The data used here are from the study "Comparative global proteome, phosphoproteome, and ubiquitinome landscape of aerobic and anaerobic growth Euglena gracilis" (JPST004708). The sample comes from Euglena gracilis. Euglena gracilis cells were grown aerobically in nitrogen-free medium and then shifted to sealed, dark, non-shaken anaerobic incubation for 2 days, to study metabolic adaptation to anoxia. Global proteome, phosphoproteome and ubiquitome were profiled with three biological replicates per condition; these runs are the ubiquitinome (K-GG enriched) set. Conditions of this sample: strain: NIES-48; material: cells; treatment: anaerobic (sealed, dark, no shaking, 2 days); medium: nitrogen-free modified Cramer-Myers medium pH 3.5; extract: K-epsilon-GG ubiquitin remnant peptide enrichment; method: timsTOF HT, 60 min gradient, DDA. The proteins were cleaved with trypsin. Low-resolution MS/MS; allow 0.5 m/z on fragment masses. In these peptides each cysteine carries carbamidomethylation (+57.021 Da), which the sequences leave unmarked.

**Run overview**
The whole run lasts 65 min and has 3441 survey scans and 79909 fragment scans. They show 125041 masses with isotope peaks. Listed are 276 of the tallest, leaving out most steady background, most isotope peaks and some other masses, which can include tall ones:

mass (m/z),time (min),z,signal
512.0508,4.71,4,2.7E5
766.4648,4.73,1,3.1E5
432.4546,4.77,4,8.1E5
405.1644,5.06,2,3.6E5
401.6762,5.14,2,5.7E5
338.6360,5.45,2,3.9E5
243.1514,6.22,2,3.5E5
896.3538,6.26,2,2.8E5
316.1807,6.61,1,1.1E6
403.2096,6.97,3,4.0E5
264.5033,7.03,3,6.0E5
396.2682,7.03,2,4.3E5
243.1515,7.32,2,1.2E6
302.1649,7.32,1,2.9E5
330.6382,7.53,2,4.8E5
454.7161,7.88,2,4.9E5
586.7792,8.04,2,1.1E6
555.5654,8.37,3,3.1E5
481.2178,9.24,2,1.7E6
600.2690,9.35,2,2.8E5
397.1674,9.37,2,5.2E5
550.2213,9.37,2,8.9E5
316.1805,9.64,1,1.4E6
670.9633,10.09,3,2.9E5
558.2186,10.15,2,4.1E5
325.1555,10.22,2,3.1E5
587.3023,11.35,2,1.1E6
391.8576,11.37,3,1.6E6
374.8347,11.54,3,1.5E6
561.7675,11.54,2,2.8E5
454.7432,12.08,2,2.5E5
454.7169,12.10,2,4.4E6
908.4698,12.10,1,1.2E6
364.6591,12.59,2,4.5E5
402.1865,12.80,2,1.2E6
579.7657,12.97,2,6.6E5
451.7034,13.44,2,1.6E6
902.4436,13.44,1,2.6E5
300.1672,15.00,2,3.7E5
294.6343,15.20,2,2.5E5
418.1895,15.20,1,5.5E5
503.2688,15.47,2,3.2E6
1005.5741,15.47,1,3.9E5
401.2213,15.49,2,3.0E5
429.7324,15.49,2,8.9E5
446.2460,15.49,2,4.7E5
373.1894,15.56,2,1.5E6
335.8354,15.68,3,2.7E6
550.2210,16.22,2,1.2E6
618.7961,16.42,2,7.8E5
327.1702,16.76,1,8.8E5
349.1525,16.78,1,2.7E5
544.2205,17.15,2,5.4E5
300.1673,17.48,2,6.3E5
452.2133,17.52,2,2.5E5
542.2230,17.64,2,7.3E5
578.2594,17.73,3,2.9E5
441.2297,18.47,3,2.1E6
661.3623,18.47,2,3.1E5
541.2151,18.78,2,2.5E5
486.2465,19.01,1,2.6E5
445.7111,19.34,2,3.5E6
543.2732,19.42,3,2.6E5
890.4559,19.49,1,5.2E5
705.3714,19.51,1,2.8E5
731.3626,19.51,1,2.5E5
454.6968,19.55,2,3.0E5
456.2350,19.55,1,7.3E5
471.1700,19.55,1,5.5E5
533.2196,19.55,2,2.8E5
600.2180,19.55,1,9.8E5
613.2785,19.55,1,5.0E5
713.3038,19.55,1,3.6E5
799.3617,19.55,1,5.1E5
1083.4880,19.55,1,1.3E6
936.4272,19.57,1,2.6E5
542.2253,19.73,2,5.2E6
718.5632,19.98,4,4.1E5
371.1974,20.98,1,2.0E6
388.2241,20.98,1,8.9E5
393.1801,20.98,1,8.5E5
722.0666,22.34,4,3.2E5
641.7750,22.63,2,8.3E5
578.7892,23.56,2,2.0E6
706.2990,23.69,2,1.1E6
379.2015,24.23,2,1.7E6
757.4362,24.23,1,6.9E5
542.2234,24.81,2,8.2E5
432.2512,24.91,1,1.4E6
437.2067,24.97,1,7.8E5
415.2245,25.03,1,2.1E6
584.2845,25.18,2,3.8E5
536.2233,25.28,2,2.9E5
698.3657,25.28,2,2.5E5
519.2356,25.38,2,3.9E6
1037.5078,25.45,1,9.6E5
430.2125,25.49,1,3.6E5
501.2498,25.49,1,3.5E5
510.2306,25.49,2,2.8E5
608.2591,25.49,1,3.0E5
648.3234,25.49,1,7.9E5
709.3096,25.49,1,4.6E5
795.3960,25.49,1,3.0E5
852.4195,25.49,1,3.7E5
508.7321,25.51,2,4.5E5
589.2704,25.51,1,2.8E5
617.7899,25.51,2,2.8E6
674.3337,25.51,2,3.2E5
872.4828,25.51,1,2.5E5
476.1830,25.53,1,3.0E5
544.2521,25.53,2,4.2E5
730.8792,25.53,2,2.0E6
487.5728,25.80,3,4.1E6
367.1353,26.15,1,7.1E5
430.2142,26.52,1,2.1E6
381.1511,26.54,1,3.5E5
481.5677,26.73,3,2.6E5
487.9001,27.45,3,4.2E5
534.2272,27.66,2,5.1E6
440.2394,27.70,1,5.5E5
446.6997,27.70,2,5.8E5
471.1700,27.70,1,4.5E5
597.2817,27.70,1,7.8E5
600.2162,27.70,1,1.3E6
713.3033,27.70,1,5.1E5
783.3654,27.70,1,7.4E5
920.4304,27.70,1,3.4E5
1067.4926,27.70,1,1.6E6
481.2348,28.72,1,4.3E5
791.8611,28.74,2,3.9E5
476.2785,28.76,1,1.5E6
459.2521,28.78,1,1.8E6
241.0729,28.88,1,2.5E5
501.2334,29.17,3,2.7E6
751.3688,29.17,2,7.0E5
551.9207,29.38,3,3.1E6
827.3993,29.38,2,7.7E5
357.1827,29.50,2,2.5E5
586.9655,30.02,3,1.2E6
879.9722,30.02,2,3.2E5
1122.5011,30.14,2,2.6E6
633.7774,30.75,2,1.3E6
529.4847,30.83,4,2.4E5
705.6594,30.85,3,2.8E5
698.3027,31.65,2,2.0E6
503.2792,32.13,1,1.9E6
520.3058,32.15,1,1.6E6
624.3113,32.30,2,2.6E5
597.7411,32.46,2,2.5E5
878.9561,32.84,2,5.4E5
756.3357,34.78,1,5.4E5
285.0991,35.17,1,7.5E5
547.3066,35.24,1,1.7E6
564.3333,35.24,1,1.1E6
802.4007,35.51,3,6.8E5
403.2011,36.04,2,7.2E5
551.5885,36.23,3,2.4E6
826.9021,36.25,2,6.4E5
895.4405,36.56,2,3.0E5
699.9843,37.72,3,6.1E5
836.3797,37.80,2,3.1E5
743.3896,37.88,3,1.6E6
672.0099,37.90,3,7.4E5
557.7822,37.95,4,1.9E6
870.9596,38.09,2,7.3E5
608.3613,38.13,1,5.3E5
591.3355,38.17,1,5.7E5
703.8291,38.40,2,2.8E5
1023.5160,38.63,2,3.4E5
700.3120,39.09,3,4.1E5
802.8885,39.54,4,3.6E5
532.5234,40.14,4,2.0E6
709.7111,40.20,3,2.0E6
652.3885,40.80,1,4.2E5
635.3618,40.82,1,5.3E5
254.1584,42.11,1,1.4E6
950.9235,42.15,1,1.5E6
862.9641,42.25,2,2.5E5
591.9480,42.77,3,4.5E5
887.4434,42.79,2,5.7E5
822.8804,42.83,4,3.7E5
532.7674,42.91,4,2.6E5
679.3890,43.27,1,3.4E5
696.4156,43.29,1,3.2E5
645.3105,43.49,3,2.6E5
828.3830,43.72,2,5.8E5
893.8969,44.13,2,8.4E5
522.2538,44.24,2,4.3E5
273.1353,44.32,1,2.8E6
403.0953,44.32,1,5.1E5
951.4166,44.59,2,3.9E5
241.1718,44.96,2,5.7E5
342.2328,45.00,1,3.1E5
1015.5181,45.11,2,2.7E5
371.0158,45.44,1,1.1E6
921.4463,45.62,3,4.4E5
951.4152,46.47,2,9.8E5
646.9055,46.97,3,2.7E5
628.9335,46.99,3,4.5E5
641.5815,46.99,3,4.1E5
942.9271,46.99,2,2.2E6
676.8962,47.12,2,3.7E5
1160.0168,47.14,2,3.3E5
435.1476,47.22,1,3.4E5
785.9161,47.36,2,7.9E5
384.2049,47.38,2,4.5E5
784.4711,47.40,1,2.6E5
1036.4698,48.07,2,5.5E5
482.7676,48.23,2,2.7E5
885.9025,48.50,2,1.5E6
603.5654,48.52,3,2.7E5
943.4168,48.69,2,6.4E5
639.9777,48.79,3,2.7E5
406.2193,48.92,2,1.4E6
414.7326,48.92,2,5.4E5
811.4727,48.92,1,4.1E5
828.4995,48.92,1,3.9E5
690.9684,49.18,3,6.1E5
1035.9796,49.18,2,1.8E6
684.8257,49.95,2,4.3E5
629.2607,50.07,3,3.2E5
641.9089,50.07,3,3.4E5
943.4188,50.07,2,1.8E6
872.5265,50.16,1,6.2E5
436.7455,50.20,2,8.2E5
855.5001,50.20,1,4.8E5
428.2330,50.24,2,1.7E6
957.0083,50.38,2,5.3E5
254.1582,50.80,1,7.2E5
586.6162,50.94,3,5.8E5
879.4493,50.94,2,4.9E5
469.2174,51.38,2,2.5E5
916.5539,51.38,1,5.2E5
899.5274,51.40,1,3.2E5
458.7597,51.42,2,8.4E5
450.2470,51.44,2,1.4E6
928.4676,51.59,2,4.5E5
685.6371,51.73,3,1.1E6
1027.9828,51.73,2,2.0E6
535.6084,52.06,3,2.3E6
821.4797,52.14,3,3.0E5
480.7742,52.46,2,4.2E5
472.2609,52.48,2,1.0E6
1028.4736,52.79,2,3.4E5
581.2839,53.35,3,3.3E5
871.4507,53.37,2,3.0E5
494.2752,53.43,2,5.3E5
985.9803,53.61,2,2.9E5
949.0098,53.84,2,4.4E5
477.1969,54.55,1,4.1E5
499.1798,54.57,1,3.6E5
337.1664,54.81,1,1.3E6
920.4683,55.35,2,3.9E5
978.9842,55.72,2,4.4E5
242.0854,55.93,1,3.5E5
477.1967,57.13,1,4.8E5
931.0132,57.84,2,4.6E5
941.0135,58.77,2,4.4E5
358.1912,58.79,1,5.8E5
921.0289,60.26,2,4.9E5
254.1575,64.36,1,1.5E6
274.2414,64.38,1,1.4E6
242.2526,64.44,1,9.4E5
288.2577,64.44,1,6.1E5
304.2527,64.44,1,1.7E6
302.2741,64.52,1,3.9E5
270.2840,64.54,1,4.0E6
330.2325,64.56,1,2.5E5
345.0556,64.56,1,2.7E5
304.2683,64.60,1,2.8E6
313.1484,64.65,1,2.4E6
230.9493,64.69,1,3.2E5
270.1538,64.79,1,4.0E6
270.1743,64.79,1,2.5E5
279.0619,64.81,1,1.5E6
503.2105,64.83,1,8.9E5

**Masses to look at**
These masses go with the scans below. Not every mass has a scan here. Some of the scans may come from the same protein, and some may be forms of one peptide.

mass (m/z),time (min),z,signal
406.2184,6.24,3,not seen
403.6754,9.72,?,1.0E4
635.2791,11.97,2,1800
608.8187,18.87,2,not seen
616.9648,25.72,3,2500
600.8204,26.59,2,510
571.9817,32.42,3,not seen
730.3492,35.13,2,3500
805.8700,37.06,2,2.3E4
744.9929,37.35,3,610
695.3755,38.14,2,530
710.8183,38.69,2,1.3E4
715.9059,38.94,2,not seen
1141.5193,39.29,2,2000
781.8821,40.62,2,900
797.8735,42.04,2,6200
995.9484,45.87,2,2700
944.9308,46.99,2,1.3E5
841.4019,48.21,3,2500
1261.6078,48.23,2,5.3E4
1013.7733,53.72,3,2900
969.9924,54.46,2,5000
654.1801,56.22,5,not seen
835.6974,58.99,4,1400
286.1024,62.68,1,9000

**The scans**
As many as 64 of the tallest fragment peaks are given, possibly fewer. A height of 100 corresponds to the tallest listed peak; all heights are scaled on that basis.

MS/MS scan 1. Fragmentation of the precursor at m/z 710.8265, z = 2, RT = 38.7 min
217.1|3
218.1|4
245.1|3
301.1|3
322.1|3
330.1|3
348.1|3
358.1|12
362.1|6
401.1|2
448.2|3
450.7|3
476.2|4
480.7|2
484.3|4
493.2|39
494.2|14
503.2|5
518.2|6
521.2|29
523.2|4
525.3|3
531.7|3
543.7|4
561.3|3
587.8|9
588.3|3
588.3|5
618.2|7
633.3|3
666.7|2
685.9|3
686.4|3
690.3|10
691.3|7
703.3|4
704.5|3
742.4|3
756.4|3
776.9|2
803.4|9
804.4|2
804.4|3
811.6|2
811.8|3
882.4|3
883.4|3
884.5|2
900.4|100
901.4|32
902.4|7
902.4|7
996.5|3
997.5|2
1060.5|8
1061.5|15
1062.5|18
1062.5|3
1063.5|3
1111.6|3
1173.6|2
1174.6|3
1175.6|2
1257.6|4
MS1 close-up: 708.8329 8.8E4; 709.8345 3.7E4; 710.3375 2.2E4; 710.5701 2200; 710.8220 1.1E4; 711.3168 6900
Suggested sequence: YGGGWPLGDDLDR [very strong, 99%]
Protein: Chlorophyll a/b binding protein (LHCPII, Q39726, Euglena gracilis)
Interpreted peaks: 518.2 = y(4); 633.3 = y(5); 690.3 = y(6); 803.4 = y(7); 900.4 = y(8); 450.7 = y(8)++; 543.7 = y(9)++; 1257.6 = y(12); 521.2 = b(5); 618.2 = b(6); 882.4 = y(8)-H2O; 503.2 = b(5)-H2O; 493.2 = a(5); 703.3 = a(7); 804.4 = y(7) 13C; 901.4 = y(8) 13C

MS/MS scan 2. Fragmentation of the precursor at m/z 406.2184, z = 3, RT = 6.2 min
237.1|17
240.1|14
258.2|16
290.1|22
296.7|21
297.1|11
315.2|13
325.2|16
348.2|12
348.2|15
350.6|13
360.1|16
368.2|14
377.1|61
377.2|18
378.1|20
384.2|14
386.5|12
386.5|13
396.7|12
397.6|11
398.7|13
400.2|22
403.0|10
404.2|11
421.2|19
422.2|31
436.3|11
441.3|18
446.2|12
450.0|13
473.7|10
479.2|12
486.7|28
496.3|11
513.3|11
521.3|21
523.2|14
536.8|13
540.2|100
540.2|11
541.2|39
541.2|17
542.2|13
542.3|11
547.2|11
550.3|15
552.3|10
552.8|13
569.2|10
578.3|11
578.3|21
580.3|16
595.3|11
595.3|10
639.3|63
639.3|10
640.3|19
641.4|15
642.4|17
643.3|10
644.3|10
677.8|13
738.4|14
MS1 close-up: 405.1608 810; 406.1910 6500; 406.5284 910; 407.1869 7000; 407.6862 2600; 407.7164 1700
Suggested sequence: HVK[GG]VVYSDR [very strong, 99%]
Protein: Polypyrimidine tract-binding protein 1/2 (PTBP-A, A0AA51UAN1, Euglena gracilis)
Interpreted peaks: 290.1 = y(2); 377.1 = y(3); 540.2 = y(4); 639.3 = y(5); 738.4 = y(6); 237.1 = b(2); 479.2 = b(3); 578.3 = b(4)

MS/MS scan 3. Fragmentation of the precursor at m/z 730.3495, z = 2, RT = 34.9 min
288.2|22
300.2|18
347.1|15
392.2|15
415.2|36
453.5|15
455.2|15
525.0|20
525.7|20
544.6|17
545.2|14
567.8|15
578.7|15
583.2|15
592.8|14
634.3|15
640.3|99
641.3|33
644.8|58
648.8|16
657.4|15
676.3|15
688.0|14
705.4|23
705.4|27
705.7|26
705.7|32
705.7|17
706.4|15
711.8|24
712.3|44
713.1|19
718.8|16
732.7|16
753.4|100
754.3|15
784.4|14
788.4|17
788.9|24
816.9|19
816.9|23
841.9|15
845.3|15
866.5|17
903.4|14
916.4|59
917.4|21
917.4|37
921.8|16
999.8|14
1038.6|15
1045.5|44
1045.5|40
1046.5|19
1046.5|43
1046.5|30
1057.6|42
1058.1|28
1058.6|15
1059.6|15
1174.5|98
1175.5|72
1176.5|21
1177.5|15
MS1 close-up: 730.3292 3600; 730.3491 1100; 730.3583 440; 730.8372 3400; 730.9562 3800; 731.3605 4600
Suggested sequence: TAIEEYLDGGYTK [very strong, 99%]
Protein: Cytochrome c6 (petJ, P00119, Euglena gracilis)
Interpreted peaks: 640.3 = y(6); 753.4 = y(7); 916.4 = y(8); 1045.5 = y(9); 1174.5 = y(10); 644.8 = y(11)++; 415.2 = b(4); 641.3 = y(6) 13C; 754.3 = y(7) 13C; 1175.5 = y(10) 13C

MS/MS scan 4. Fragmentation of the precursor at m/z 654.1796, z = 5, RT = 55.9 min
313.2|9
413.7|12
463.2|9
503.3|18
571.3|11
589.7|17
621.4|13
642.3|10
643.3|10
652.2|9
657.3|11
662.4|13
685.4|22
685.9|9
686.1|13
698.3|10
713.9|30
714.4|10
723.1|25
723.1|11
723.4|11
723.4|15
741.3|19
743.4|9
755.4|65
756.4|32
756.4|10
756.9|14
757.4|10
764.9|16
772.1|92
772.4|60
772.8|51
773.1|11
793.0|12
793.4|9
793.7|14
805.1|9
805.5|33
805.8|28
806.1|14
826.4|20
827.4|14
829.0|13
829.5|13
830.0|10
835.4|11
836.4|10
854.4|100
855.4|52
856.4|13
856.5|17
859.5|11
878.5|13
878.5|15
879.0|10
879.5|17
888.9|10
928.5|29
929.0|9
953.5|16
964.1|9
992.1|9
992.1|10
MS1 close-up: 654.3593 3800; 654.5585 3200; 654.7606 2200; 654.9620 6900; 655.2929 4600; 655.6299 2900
Suggested sequence: VIGHGSFGVVFLAKVVETGEVVAIKKVLQDK [very strong, 99%]
Protein: Protein kinase A (B5THA3, Euglena gracilis)
Interpreted peaks: 503.3 = y(4); 713.9 = y(13)++; 829.0 = y(15)++; 878.5 = y(16)++; 992.1 = y(18)++; 772.1 = y(21)+++; 805.5 = y(22)+++; 698.3 = b(7); 755.4 = b(8); 854.4 = b(9); 953.5 = b(10); 806.1 = b(16)++; 756.4 = b(8) 13C; 855.4 = b(9) 13C

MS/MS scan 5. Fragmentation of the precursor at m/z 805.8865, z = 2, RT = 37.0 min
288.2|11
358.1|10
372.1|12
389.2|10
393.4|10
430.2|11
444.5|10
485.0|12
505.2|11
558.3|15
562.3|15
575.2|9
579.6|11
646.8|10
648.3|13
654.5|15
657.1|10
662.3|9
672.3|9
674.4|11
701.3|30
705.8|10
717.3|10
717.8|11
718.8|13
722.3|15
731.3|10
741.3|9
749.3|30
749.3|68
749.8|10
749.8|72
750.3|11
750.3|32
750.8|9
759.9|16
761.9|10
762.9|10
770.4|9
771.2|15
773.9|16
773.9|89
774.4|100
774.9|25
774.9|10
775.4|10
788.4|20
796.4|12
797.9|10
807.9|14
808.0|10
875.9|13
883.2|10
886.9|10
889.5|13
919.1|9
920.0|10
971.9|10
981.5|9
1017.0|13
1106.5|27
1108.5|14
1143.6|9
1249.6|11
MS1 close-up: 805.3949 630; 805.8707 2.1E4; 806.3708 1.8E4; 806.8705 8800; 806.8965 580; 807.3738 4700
Suggested sequence: LPM[Oxidation]FGCTDASQVLR [very strong, 99%]
Protein: Ribulose bisphosphate carboxylase small subunit, chloroplastic (RBCS, P16881, Euglena gracilis)
Interpreted peaks: 288.2 = y(2); 788.4 = y(7); 889.5 = y(8); 1106.5 = y(10); 701.3 = y(12)++; 749.8 = y(13)++; 358.1 = b(3); 505.2 = b(4); 562.3 = b(5); 722.3 = b(6); 770.4 = y(7)-H2O

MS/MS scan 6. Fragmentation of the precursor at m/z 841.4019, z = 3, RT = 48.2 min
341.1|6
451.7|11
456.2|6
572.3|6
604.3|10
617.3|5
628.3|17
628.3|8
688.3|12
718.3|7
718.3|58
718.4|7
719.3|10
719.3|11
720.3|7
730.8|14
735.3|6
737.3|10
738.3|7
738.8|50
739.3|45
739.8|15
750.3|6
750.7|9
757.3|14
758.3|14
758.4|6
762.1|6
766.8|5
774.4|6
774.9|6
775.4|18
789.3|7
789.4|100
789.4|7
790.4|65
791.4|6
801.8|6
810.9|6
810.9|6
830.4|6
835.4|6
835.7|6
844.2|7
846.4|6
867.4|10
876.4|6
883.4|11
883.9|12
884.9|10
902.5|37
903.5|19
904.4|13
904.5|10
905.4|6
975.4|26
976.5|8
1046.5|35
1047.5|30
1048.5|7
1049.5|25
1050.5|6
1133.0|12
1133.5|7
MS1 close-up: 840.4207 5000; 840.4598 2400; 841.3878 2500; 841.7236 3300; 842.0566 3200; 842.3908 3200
Suggested sequence: GLSPCLEFAAPENSFIANDNTVR [very strong, 99%]
Protein: Ribulose bisphosphate carboxylase small subunit, chloroplastic (RBCS, P16881, Euglena gracilis)
Interpreted peaks: 604.3 = y(5); 718.3 = y(6); 789.4 = y(7); 902.5 = y(8); 451.7 = y(8)++; 1049.5 = y(9); 738.8 = y(13)++; 774.4 = y(14)++; 883.9 = y(16)++; 1133.0 = y(20)++; 628.3 = b(6); 757.3 = b(7); 975.4 = b(9); 1046.5 = b(10); 572.3 = b(11)++; 737.3 = b(14)++; 810.9 = b(15)++; 867.4 = b(16)++; 876.4 = a(8); 903.5 = y(8) 13C; 976.5 = b(9) 13C; 1050.5 = y(9) 13C

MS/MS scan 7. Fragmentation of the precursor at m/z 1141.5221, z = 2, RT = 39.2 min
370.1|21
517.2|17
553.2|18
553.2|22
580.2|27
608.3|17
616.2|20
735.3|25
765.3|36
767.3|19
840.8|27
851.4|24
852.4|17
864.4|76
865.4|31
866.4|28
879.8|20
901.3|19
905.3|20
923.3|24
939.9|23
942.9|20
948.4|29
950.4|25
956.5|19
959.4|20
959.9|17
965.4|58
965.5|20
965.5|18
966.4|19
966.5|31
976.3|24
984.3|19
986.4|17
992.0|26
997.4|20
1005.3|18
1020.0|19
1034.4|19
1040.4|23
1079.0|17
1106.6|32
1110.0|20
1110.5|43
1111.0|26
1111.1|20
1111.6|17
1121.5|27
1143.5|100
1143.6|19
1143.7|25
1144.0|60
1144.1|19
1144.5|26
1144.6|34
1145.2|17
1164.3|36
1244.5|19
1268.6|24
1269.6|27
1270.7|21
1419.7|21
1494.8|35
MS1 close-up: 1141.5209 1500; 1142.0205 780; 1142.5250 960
Suggested sequence: IAYGCAQSYFGVTPDVTTM[Oxidation]GK [moderate, 70%]
Protein: glutamate-1-semialdehyde 2,1-aminomutase (A0A1L3A3C6, Euglena gracilis), if the peptide is right
Interpreted peaks: 553.2 = y(5); 767.3 = y(7); 864.4 = y(8); 965.4 = y(9); 1121.5 = y(11); 1268.6 = y(12); 851.4 = b(8); 948.4 = y(9)-NH3; 997.4 = b(9)-NH3; 1143.5 = b(10)-H2O; 1144.5 = b(10)-NH3; 608.3 = a(6); 986.4 = a(9); 865.4 = y(8) 13C

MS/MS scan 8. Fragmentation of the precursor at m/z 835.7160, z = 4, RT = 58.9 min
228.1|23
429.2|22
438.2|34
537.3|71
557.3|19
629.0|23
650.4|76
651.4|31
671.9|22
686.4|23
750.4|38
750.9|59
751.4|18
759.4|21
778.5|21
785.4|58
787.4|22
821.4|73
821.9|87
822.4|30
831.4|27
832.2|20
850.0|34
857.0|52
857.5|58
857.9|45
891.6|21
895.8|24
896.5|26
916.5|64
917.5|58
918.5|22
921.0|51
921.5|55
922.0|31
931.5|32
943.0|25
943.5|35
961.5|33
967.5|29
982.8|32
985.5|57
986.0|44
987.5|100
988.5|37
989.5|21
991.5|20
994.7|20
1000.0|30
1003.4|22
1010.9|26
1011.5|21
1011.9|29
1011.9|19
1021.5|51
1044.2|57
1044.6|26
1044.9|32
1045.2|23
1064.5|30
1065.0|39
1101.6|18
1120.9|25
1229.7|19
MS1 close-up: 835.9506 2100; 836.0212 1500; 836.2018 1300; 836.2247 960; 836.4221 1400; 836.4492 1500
Suggested sequence: PLVQVLKISSFSAEQAGEILEIAMDIKANPK [very strong, 99%]
Protein: ornithine carbamoyltransferase (A0A142D9X7, Euglena gracilis)
Interpreted peaks: 429.2 = y(4); 557.3 = y(5); 785.4 = y(7); 916.5 = y(8); 987.5 = y(9); 1229.7 = y(11); 671.9 = y(12)++; 821.9 = y(15)++; 857.5 = y(16)++; 921.5 = y(17)++; 985.5 = y(18)++; 1021.5 = y(19)++; 1065.0 = y(20)++; 759.4 = y(21)+++; 1010.9 = y(28)+++; 1044.2 = y(29)+++; 438.2 = b(4); 537.3 = b(5); 650.4 = b(6); 778.5 = b(7); 891.6 = b(8); 686.4 = b(13)++; 750.4 = b(14)++; 850.0 = b(16)++; 943.5 = b(18)++; 1000.0 = b(19)++; 1120.9 = b(21)++; 831.4 = parent-H2O++++; 651.4 = b(6) 13C; 988.5 = y(9) 13C

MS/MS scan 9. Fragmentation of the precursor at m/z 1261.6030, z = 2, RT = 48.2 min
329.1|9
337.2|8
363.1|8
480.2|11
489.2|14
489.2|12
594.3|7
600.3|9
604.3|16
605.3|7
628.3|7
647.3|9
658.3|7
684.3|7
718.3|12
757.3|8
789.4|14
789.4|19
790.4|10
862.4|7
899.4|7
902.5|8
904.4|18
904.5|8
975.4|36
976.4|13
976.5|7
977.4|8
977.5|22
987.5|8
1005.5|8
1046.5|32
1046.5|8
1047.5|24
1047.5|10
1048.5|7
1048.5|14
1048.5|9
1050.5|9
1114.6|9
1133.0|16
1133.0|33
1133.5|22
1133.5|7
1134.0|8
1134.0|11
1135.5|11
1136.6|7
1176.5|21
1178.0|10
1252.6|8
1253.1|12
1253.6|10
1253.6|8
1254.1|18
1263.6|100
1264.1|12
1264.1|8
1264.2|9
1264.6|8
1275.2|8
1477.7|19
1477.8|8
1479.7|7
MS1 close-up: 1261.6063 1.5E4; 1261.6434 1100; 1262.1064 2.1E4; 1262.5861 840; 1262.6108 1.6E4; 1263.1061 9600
The same neutral mass as scan 6, at another charge and at about the same time. The peaks in common include that scan's b(7), b(9), b(10), y(5), y(6), y(7), y(8) and y(20)++.
Suggested sequence: GLSPCLEFAAPENSFIANDNTVR [very strong, 99%]
Protein: Ribulose bisphosphate carboxylase small subunit, chloroplastic (RBCS, P16881, Euglena gracilis)
Interpreted peaks: 489.2 = y(4); 604.3 = y(5); 718.3 = y(6); 789.4 = y(7); 902.5 = y(8); 1136.6 = y(10); 1133.0 = y(20)++; 1176.5 = y(21)++; 628.3 = b(6); 757.3 = b(7); 904.4 = b(8); 975.4 = b(9); 1046.5 = b(10); 337.2 = b(4)-H2O; 600.3 = a(6); 1252.6 = parent-H2O++; 605.3 = y(5) 13C; 790.4 = y(7) 13C; 976.4 = b(9) 13C

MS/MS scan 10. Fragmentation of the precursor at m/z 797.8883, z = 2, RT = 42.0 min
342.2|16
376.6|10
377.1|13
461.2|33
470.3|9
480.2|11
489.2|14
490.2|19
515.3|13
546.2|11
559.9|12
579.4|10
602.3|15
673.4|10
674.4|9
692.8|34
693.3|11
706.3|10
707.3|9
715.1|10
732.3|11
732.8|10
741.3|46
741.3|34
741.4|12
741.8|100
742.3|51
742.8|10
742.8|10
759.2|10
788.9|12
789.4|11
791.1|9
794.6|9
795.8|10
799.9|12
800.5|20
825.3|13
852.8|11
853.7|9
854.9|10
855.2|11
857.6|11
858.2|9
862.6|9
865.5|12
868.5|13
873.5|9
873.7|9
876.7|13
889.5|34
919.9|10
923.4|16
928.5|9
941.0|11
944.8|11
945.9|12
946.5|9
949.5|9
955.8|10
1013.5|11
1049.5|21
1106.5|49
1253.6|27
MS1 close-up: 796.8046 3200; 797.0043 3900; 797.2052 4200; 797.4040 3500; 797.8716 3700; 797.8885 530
Against scan 5, the neutral mass is about 16.00 Da lighter. Recurring here: scan 5's y(8) and y(10). Moved by the same mass, divided by the ion's charge: that scan's b(3) to 342.2, b(4) to 489.2, b(5) to 546.2, b(6) to 706.3, y(12)++ to 692.8.
Suggested sequence: LPMFGCTDASQVLR [very strong, 99%]
Protein: Ribulose bisphosphate carboxylase small subunit, chloroplastic (RBCS, P16881, Euglena gracilis)
Interpreted peaks: 515.3 = y(4); 602.3 = y(5); 673.4 = y(6); 889.5 = y(8); 1049.5 = y(9); 1106.5 = y(10); 1253.6 = y(11); 692.8 = y(12)++; 741.8 = y(13)++; 342.2 = b(3); 489.2 = b(4); 546.2 = b(5); 706.3 = b(6); 461.2 = a(4); 788.9 = parent-H2O++

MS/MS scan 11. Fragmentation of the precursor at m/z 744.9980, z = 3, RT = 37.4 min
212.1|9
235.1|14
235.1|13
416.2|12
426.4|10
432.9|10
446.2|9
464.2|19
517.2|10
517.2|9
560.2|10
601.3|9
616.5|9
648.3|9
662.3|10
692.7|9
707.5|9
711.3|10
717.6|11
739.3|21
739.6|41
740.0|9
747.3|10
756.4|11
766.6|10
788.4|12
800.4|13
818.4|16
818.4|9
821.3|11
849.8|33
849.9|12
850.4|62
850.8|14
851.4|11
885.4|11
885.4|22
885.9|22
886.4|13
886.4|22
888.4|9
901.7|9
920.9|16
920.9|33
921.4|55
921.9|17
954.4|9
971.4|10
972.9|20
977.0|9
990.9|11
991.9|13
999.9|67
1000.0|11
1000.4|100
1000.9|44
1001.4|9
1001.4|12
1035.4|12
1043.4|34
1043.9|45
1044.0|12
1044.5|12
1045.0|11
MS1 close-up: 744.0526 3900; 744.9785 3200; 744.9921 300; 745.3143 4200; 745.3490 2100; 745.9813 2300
Suggested sequence: FSGTAAGYYDNRYWTM[Oxidation]WK [very strong, 98%]
Protein: Ribulose bisphosphate carboxylase small subunit, chloroplastic (RBCS, P16881, Euglena gracilis)
Interpreted peaks: 740.0 = y(10)++; 821.3 = y(11)++; 850.4 = y(12)++; 885.4 = y(13)++; 921.4 = y(14)++; 971.4 = y(15)++; 1000.4 = y(16)++; 1043.4 = y(17)++; 235.1 = b(2); 464.2 = b(5); 446.2 = b(5)-H2O; 517.2 = b(10)++ or b(6)-H2O

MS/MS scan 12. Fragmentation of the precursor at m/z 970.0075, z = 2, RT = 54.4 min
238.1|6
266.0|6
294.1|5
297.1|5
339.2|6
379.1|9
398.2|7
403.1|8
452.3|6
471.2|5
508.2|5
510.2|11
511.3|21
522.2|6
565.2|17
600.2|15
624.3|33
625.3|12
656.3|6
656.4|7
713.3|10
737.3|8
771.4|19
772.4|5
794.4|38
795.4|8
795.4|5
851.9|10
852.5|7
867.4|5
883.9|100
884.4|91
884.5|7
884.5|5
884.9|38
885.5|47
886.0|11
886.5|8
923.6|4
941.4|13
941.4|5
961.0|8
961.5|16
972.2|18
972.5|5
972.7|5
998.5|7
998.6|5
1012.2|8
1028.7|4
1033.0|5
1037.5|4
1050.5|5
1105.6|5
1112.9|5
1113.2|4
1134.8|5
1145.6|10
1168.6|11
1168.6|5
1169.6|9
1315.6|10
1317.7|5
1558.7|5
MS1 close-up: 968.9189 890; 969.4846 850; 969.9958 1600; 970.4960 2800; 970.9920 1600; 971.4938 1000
Suggested sequence: ATPQILFNLFGTAGDVM[Oxidation]K [very strong, 99%]
Protein: Polypyrimidine tract-binding protein 1/2 (PTBP-A, A0AA51UAN1, Euglena gracilis)
Interpreted peaks: 294.1 = y(2); 508.2 = y(4); 565.2 = y(5); 737.3 = y(7); 794.4 = y(8); 941.4 = y(9); 471.2 = y(9)++; 1168.6 = y(11); 1315.6 = y(12); 883.9 = y(16)++; 398.2 = b(4); 511.3 = b(5); 624.3 = b(6); 771.4 = b(7); 998.5 = b(9); 1145.6 = b(10); 1037.5 = y(10)-NH3; 867.4 = b(8)-H2O; 961.0 = parent-H2O++; 625.3 = b(6) 13C; 772.4 = b(7) 13C; 795.4 = y(8) 13C

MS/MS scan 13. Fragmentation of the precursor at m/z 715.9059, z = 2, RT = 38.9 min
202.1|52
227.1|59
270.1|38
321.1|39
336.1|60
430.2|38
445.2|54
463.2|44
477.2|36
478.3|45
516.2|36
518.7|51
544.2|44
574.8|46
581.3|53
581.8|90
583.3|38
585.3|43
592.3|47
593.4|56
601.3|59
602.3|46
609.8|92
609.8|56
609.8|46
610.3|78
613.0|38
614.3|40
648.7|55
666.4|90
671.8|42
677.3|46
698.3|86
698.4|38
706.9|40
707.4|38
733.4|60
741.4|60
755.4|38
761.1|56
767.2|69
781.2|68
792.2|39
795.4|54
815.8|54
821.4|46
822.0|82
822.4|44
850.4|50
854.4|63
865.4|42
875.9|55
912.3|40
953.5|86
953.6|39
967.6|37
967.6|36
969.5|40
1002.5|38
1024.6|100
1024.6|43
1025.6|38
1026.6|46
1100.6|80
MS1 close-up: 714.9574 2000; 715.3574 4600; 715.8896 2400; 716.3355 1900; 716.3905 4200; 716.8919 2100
Relative to scan 4, this peptide measures about 1836.06 Da lighter. Shared peaks include scan 4's b(7), b(8), b(9) and b(10).
Suggested sequence: VIGHGSFGVVFLAK [very strong, 99%]
Protein: Protein kinase A (B5THA3, Euglena gracilis)
Interpreted peaks: 478.3 = y(4); 733.4 = y(7); 967.6 = y(9); 1024.6 = y(10); 581.3 = y(11)++; 609.8 = y(12)++; 666.4 = y(13)++; 270.1 = b(3); 698.3 = b(7); 755.4 = b(8); 854.4 = b(9); 953.5 = b(10); 1100.6 = b(11); 706.9 = parent-H2O++

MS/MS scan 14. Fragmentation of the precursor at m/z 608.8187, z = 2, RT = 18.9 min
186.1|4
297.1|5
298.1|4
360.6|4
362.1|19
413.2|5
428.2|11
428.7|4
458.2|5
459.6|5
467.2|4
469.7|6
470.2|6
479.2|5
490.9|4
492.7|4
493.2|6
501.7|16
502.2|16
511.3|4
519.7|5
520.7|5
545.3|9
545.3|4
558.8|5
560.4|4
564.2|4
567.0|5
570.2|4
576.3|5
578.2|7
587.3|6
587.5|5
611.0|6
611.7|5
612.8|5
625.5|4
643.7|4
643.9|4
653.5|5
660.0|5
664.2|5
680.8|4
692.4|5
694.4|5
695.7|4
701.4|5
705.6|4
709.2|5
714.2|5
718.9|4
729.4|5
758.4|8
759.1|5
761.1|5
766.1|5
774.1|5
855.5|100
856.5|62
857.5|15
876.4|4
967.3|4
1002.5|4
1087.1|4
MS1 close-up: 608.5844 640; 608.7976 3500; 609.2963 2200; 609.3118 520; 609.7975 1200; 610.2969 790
Suggested sequence: TLM[Oxidation]PGGVSSPVR [very strong, 99%]
Protein: glutamate-1-semialdehyde 2,1-aminomutase (A0A1L3A3C6, Euglena gracilis)
Interpreted peaks: 458.2 = y(4); 545.3 = y(5); 701.4 = y(7); 758.4 = y(8); 855.5 = y(9); 428.2 = y(9)++; 1002.5 = y(10); 502.2 = y(10)++; 362.1 = b(3); 856.5 = y(9) 13C

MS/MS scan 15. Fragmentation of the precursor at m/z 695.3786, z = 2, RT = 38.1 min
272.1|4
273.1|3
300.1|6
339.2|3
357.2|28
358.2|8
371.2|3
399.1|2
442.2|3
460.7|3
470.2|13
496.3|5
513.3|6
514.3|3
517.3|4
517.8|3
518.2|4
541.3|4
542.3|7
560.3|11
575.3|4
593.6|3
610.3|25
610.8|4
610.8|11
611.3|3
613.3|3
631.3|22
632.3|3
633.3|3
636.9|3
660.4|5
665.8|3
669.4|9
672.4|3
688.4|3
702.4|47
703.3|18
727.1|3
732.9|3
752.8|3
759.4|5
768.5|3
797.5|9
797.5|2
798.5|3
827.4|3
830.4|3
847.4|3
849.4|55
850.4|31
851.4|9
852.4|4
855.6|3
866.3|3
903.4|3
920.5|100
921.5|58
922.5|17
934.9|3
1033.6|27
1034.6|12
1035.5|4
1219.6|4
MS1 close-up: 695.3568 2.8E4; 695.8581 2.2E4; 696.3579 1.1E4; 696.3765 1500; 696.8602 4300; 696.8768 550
Suggested sequence: GIWIAFAACKPR [very strong, 99%]
Protein: Polypyrimidine tract-binding protein 1/2 (PTBP-A, A0AA51UAN1, Euglena gracilis)
Interpreted peaks: 272.1 = y(2); 560.3 = y(4); 631.3 = y(5); 702.4 = y(6); 849.4 = y(7); 920.5 = y(8); 460.7 = y(8)++; 1033.6 = y(9); 517.3 = y(9)++; 1219.6 = y(10); 610.3 = y(10)++; 357.2 = b(3); 470.2 = b(4); 541.3 = b(5); 688.4 = b(6); 759.4 = b(7); 830.4 = b(8); 542.3 = y(4)-H2O; 613.3 = y(5)-H2O; 903.4 = y(8)-NH3; 339.2 = b(3)-H2O; 442.2 = a(4); 513.3 = a(5); 660.4 = a(6); 358.2 = b(3) 13C; 632.3 = y(5) 13C; 703.3 = y(6) 13C; 850.4 = y(7) 13C; 921.5 = y(8) 13C; 1034.6 = y(9) 13C

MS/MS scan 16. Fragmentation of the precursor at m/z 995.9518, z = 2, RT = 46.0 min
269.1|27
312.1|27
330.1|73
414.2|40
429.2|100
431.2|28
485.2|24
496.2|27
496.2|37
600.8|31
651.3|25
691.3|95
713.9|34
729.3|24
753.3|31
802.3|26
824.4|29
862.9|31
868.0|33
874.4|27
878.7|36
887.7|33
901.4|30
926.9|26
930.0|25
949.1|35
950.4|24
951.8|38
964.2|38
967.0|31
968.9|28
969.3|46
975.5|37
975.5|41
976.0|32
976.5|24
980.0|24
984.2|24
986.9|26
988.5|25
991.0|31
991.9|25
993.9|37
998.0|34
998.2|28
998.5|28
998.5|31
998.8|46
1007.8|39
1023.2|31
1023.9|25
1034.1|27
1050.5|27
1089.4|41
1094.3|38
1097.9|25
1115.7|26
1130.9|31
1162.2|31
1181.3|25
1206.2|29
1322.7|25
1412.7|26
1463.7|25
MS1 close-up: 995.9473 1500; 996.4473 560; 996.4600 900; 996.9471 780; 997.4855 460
Suggested sequence: DVDVVYTDSWM[Oxidation]SYGIPK [very weak, 30%]
Protein: ornithine carbamoyltransferase (A0A142D9X7, Euglena gracilis), if the peptide is right
Interpreted peaks: 414.2 = y(4); 600.8 = y(10)++; 651.3 = y(11)++; 1463.7 = y(12); 330.1 = b(3); 429.2 = b(4); 691.3 = b(6); 312.1 = b(3)-H2O; 986.9 = parent-H2O++

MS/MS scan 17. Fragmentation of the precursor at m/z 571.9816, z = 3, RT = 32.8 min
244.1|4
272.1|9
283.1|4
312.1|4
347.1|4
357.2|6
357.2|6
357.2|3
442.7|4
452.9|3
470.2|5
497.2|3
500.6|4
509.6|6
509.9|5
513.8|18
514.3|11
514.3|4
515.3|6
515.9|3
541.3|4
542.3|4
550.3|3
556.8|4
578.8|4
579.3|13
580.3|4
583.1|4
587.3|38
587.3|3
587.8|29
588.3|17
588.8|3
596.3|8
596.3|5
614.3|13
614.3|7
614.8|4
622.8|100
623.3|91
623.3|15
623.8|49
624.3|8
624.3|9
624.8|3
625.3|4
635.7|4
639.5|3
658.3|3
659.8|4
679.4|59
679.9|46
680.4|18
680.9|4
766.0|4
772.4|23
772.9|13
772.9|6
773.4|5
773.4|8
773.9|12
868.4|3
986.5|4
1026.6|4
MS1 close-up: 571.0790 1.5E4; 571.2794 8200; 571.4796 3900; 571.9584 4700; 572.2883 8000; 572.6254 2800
Relative to scan 15, this peptide measures about 324.18 Da heavier. Shared peaks include that scan's b(3), b(4) and b(5). Shifted by that mass, divided by the ion's charge: scan 15's y(2) to 596.3 (y(5) here), y(6) to 1026.6 (y(9) here), y(8)++ to 622.8 (y(11)++ here), y(9)++ to 679.4 (y(12)++ here), y(10)++ to 772.4 (y(13)++ here).
Suggested sequence: GIWIAFAACKPRPAR [very strong, 99%]
Protein: Polypyrimidine tract-binding protein 1/2 (PTBP-A, A0AA51UAN1, Euglena gracilis)
Interpreted peaks: 596.3 = y(5); 442.7 = y(7)++; 1026.6 = y(9); 513.8 = y(9)++; 587.3 = y(10)++; 622.8 = y(11)++; 679.4 = y(12)++; 772.4 = y(13)++; 357.2 = b(3); 470.2 = b(4); 541.3 = b(5); 579.3 = y(5)-NH3; 614.3 = y(11)-NH3++ or y(11)-H2O++; 580.3 = y(5)-NH3 13C

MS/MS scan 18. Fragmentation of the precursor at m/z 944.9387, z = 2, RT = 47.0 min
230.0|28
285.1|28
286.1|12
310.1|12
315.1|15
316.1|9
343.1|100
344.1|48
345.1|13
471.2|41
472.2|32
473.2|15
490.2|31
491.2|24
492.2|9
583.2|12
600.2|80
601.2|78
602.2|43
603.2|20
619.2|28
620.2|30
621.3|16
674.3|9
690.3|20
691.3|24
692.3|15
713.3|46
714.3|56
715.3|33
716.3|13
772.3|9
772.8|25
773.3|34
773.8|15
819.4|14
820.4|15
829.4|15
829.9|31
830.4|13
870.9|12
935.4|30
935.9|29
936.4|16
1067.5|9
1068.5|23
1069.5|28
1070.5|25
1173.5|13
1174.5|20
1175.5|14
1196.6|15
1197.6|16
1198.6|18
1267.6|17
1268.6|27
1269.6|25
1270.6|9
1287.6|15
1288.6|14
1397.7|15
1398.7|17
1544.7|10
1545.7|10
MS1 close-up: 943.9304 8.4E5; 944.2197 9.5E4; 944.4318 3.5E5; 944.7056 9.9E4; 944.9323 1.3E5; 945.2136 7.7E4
Suggested sequence: unidentified

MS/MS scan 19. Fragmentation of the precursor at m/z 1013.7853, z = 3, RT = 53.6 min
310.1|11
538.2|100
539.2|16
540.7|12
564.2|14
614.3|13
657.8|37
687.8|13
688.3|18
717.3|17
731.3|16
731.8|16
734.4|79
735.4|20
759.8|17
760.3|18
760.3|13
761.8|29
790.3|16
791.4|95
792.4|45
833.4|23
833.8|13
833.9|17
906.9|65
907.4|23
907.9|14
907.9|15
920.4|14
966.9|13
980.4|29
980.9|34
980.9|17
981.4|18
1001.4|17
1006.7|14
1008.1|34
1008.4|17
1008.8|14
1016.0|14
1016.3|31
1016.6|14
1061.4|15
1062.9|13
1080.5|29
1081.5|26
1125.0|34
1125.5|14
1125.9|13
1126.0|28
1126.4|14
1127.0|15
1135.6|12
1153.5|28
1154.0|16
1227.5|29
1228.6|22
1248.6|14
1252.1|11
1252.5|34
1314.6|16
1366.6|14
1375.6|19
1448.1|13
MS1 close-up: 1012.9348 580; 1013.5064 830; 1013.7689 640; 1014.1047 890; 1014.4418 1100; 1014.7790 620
Suggested sequence: EAGHAVCGGSISGMFGFFFCEGPVNNYK [strong, 90%]
Protein: glutamate-1-semialdehyde 2,1-aminomutase (A0A1L3A3C6, Euglena gracilis)
Interpreted peaks: 310.1 = y(2); 538.2 = y(4); 734.4 = y(6); 791.4 = y(7); 920.4 = y(8); 1080.5 = y(9); 540.7 = y(9)++; 1227.5 = y(10); 614.3 = y(10)++; 687.8 = y(11)++; 1001.4 = y(17)++; 1314.6 = b(14); 657.8 = b(14)++; 731.8 = b(15)++; 760.3 = b(16)++; 833.4 = b(17)++; 906.9 = b(18)++; 980.9 = b(19)++; 1125.0 = b(21)++; 1153.5 = b(22)++; 717.3 = y(6)-NH3; 1008.1 = parent-H2O+++; 539.2 = y(4) 13C; 735.4 = y(6) 13C; 792.4 = y(7) 13C; 1228.6 = y(10) 13C

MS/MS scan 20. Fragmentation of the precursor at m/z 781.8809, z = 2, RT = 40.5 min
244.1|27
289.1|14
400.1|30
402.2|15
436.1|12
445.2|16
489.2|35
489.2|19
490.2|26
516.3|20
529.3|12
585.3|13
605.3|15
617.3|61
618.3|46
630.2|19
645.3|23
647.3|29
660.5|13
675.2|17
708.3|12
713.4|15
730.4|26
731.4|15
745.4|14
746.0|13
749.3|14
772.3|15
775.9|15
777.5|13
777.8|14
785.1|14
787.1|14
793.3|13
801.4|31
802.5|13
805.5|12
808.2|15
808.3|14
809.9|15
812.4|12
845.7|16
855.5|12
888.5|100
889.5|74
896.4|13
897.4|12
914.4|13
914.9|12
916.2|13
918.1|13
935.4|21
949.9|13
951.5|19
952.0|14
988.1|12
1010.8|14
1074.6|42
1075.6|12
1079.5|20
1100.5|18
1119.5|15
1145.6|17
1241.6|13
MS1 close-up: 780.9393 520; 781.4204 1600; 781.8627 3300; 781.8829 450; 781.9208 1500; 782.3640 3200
Suggested sequence: DSSQAWSALTNLNR [very strong, 99%]
Protein: Polypyrimidine tract-binding protein 1/2 (PTBP-A, A0AA51UAN1, Euglena gracilis)
Interpreted peaks: 289.1 = y(2); 402.2 = y(3); 516.3 = y(4); 617.3 = y(5); 730.4 = y(6); 801.4 = y(7); 888.5 = y(8); 1074.6 = y(9); 1145.6 = y(10); 489.2 = b(5); 675.2 = b(6); 713.4 = y(6)-NH3; 400.1 = b(4)-H2O; 647.3 = a(6); 731.4 = y(6) 13C; 802.5 = y(7) 13C; 1075.6 = y(9) 13C

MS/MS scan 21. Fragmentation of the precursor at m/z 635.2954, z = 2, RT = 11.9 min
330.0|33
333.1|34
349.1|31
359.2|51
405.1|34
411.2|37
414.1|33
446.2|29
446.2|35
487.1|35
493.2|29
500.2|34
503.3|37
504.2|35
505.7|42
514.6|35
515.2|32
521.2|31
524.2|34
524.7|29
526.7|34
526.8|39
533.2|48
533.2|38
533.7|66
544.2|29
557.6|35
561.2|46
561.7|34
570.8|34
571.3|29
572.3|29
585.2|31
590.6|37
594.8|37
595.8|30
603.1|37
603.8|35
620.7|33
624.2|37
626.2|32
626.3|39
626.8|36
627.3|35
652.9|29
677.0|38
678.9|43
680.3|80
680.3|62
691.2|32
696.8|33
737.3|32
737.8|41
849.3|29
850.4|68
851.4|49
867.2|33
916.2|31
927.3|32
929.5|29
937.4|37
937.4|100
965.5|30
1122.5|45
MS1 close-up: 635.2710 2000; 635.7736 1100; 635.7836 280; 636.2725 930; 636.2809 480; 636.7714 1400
Suggested sequence: FGQSGLM[Oxidation]SSPSR [very strong, 99%]
Protein: Polypyrimidine tract-binding protein 1/2 (PTBP-A, A0AA51UAN1, Euglena gracilis)
Interpreted peaks: 359.2 = y(3); 446.2 = y(4); 533.2 = y(5); 680.3 = y(6); 850.4 = y(8); 937.4 = y(9); 1122.5 = y(11); 561.7 = y(11)++; 333.1 = b(3); 737.3 = b(7); 572.3 = b(6)-H2O; 524.7 = y(10)-H2O++ or y(10)-NH3++; 626.3 = parent-H2O++

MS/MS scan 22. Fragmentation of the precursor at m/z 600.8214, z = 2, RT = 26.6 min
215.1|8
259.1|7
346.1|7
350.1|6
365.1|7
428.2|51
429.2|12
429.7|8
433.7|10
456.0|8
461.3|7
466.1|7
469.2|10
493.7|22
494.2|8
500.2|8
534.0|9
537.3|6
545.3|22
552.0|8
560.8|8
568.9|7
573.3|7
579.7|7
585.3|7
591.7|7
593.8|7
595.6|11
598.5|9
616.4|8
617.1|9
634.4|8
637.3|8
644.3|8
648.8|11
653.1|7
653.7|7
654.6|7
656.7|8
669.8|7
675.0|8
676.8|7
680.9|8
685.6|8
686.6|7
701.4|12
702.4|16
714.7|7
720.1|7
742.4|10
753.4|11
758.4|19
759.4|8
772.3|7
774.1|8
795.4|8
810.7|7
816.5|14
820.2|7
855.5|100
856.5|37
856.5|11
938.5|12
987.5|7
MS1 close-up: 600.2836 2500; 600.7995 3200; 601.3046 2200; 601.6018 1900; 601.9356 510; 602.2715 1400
Compared with scan 14, the neutral mass is about 15.99 Da lighter. The peaks in common include that scan's y(5), y(7), y(8), y(9) and y(9)++. Moved by the same mass: scan 14's b(3) to 346.1.
Suggested sequence: TLMPGGVSSPVR [very strong, 99%]
Protein: glutamate-1-semialdehyde 2,1-aminomutase (A0A1L3A3C6, Euglena gracilis)
Interpreted peaks: 545.3 = y(5); 644.3 = y(6); 701.4 = y(7); 758.4 = y(8); 855.5 = y(9); 428.2 = y(9)++; 493.7 = y(10)++; 215.1 = b(2); 346.1 = b(3); 500.2 = b(5); 759.4 = y(8) 13C; 856.5 = y(9) 13C

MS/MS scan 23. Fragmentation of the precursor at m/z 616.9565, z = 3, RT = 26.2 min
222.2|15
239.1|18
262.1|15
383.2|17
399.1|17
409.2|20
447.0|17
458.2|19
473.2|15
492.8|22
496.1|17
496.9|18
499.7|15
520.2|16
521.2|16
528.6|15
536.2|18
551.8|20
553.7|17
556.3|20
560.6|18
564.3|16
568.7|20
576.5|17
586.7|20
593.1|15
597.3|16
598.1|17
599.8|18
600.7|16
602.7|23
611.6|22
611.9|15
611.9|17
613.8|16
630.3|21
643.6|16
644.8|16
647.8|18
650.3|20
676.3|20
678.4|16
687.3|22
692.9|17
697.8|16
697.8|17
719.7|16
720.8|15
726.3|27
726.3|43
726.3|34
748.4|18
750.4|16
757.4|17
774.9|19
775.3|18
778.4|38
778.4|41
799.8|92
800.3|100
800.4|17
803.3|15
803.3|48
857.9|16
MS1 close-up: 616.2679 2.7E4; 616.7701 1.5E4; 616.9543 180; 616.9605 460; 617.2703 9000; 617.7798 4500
Suggested sequence: HIFTGSCHMQIQFSR [very strong, 99%]
Protein: Polypyrimidine tract-binding protein 1/2 (PTBP-A, A0AA51UAN1, Euglena gracilis)
Interpreted peaks: 262.1 = y(2); 409.2 = y(3); 650.3 = y(5); 778.4 = y(6); 726.3 = y(12)++; 800.3 = y(13)++; 556.3 = b(5); 803.3 = b(7); 536.2 = b(9)++; 520.2 = y(4)-NH3; 647.8 = y(10)++ or b(11)-H2O++

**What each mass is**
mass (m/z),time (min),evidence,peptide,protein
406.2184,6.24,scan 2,HVK[GG]VVYSDR,PTBP-A
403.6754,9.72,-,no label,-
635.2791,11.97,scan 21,FGQSGLM[Oxidation]SSPSR,PTBP-A
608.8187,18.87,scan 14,TLM[Oxidation]PGGVSSPVR,"glutamate-1-semialdehyde 2,1-aminomutase (A0A1L3A3C6)"
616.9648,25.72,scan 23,HIFTGSCHMQIQFSR,PTBP-A
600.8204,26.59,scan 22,TLMPGGVSSPVR,"glutamate-1-semialdehyde 2,1-aminomutase (A0A1L3A3C6)"
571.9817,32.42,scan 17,GIWIAFAACKPRPAR,PTBP-A
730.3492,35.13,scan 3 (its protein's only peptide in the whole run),TAIEEYLDGGYTK,petJ (rests on one peptide)
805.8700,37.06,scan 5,LPM[Oxidation]FGCTDASQVLR,RBCS
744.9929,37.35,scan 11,FSGTAAGYYDNRYWTM[Oxidation]WK,RBCS
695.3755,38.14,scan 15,GIWIAFAACKPR,PTBP-A
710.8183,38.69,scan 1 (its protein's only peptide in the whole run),YGGGWPLGDDLDR,LHCPII (rests on one peptide)
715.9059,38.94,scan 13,VIGHGSFGVVFLAK,Protein kinase A (B5THA3)
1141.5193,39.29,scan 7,IAYGCAQSYFGVTPDVTTM[Oxidation]GK (uncertain),"glutamate-1-semialdehyde 2,1-aminomutase (A0A1L3A3C6), if the peptide is right"
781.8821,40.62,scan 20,DSSQAWSALTNLNR,PTBP-A
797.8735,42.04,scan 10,LPMFGCTDASQVLR,RBCS
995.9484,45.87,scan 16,DVDVVYTDSWM[Oxidation]SYGIPK (only a guess),"ornithine carbamoyltransferase (A0A142D9X7), if the peptide is right"
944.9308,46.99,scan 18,no label,-
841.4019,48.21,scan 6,GLSPCLEFAAPENSFIANDNTVR,RBCS
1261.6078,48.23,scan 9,GLSPCLEFAAPENSFIANDNTVR,RBCS
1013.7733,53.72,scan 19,EAGHAVCGGSISGMFGFFFCEGPVNNYK,"glutamate-1-semialdehyde 2,1-aminomutase (A0A1L3A3C6)"
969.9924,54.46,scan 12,ATPQILFNLFGTAGDVM[Oxidation]K,PTBP-A
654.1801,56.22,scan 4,VIGHGSFGVVFLAKVVETGEVVAIKKVLQDK,Protein kinase A (B5THA3)
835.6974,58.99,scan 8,PLVQVLKISSFSAEQAGEILEIAMDIKANPK,ornithine carbamoyltransferase (A0A142D9X7)
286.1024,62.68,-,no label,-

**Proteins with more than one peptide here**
- Scans 2, 12, 15, 17, 20, 21 and 23: 7 peptides of Polypyrimidine tract-binding protein 1/2 (PTBP-A, A0AA51UAN1, Euglena gracilis). These scans cover residues 22-33, 98-106, 185-199, 307-324, 341-354 and 484-498 of its 561 residues.
- Scans 4 and 13: 2 peptides of Protein kinase A (B5THA3, Euglena gracilis). These scans cover residues 75-105 of its 405 residues.
- Scans 5, 6, 9, 10 and 11: 3 peptides of Ribulose bisphosphate carboxylase small subunit, chloroplastic (RBCS, P16881, Euglena gracilis). These scans cover residues 171-225 of its 1273 residues.
- Scans 14, 19 and 22: 2 peptides of glutamate-1-semialdehyde 2,1-aminomutase (A0A1L3A3C6, Euglena gracilis). These scans cover residues 143-154 and 469-496 of its 552 residues. Scan 7 may belong here too.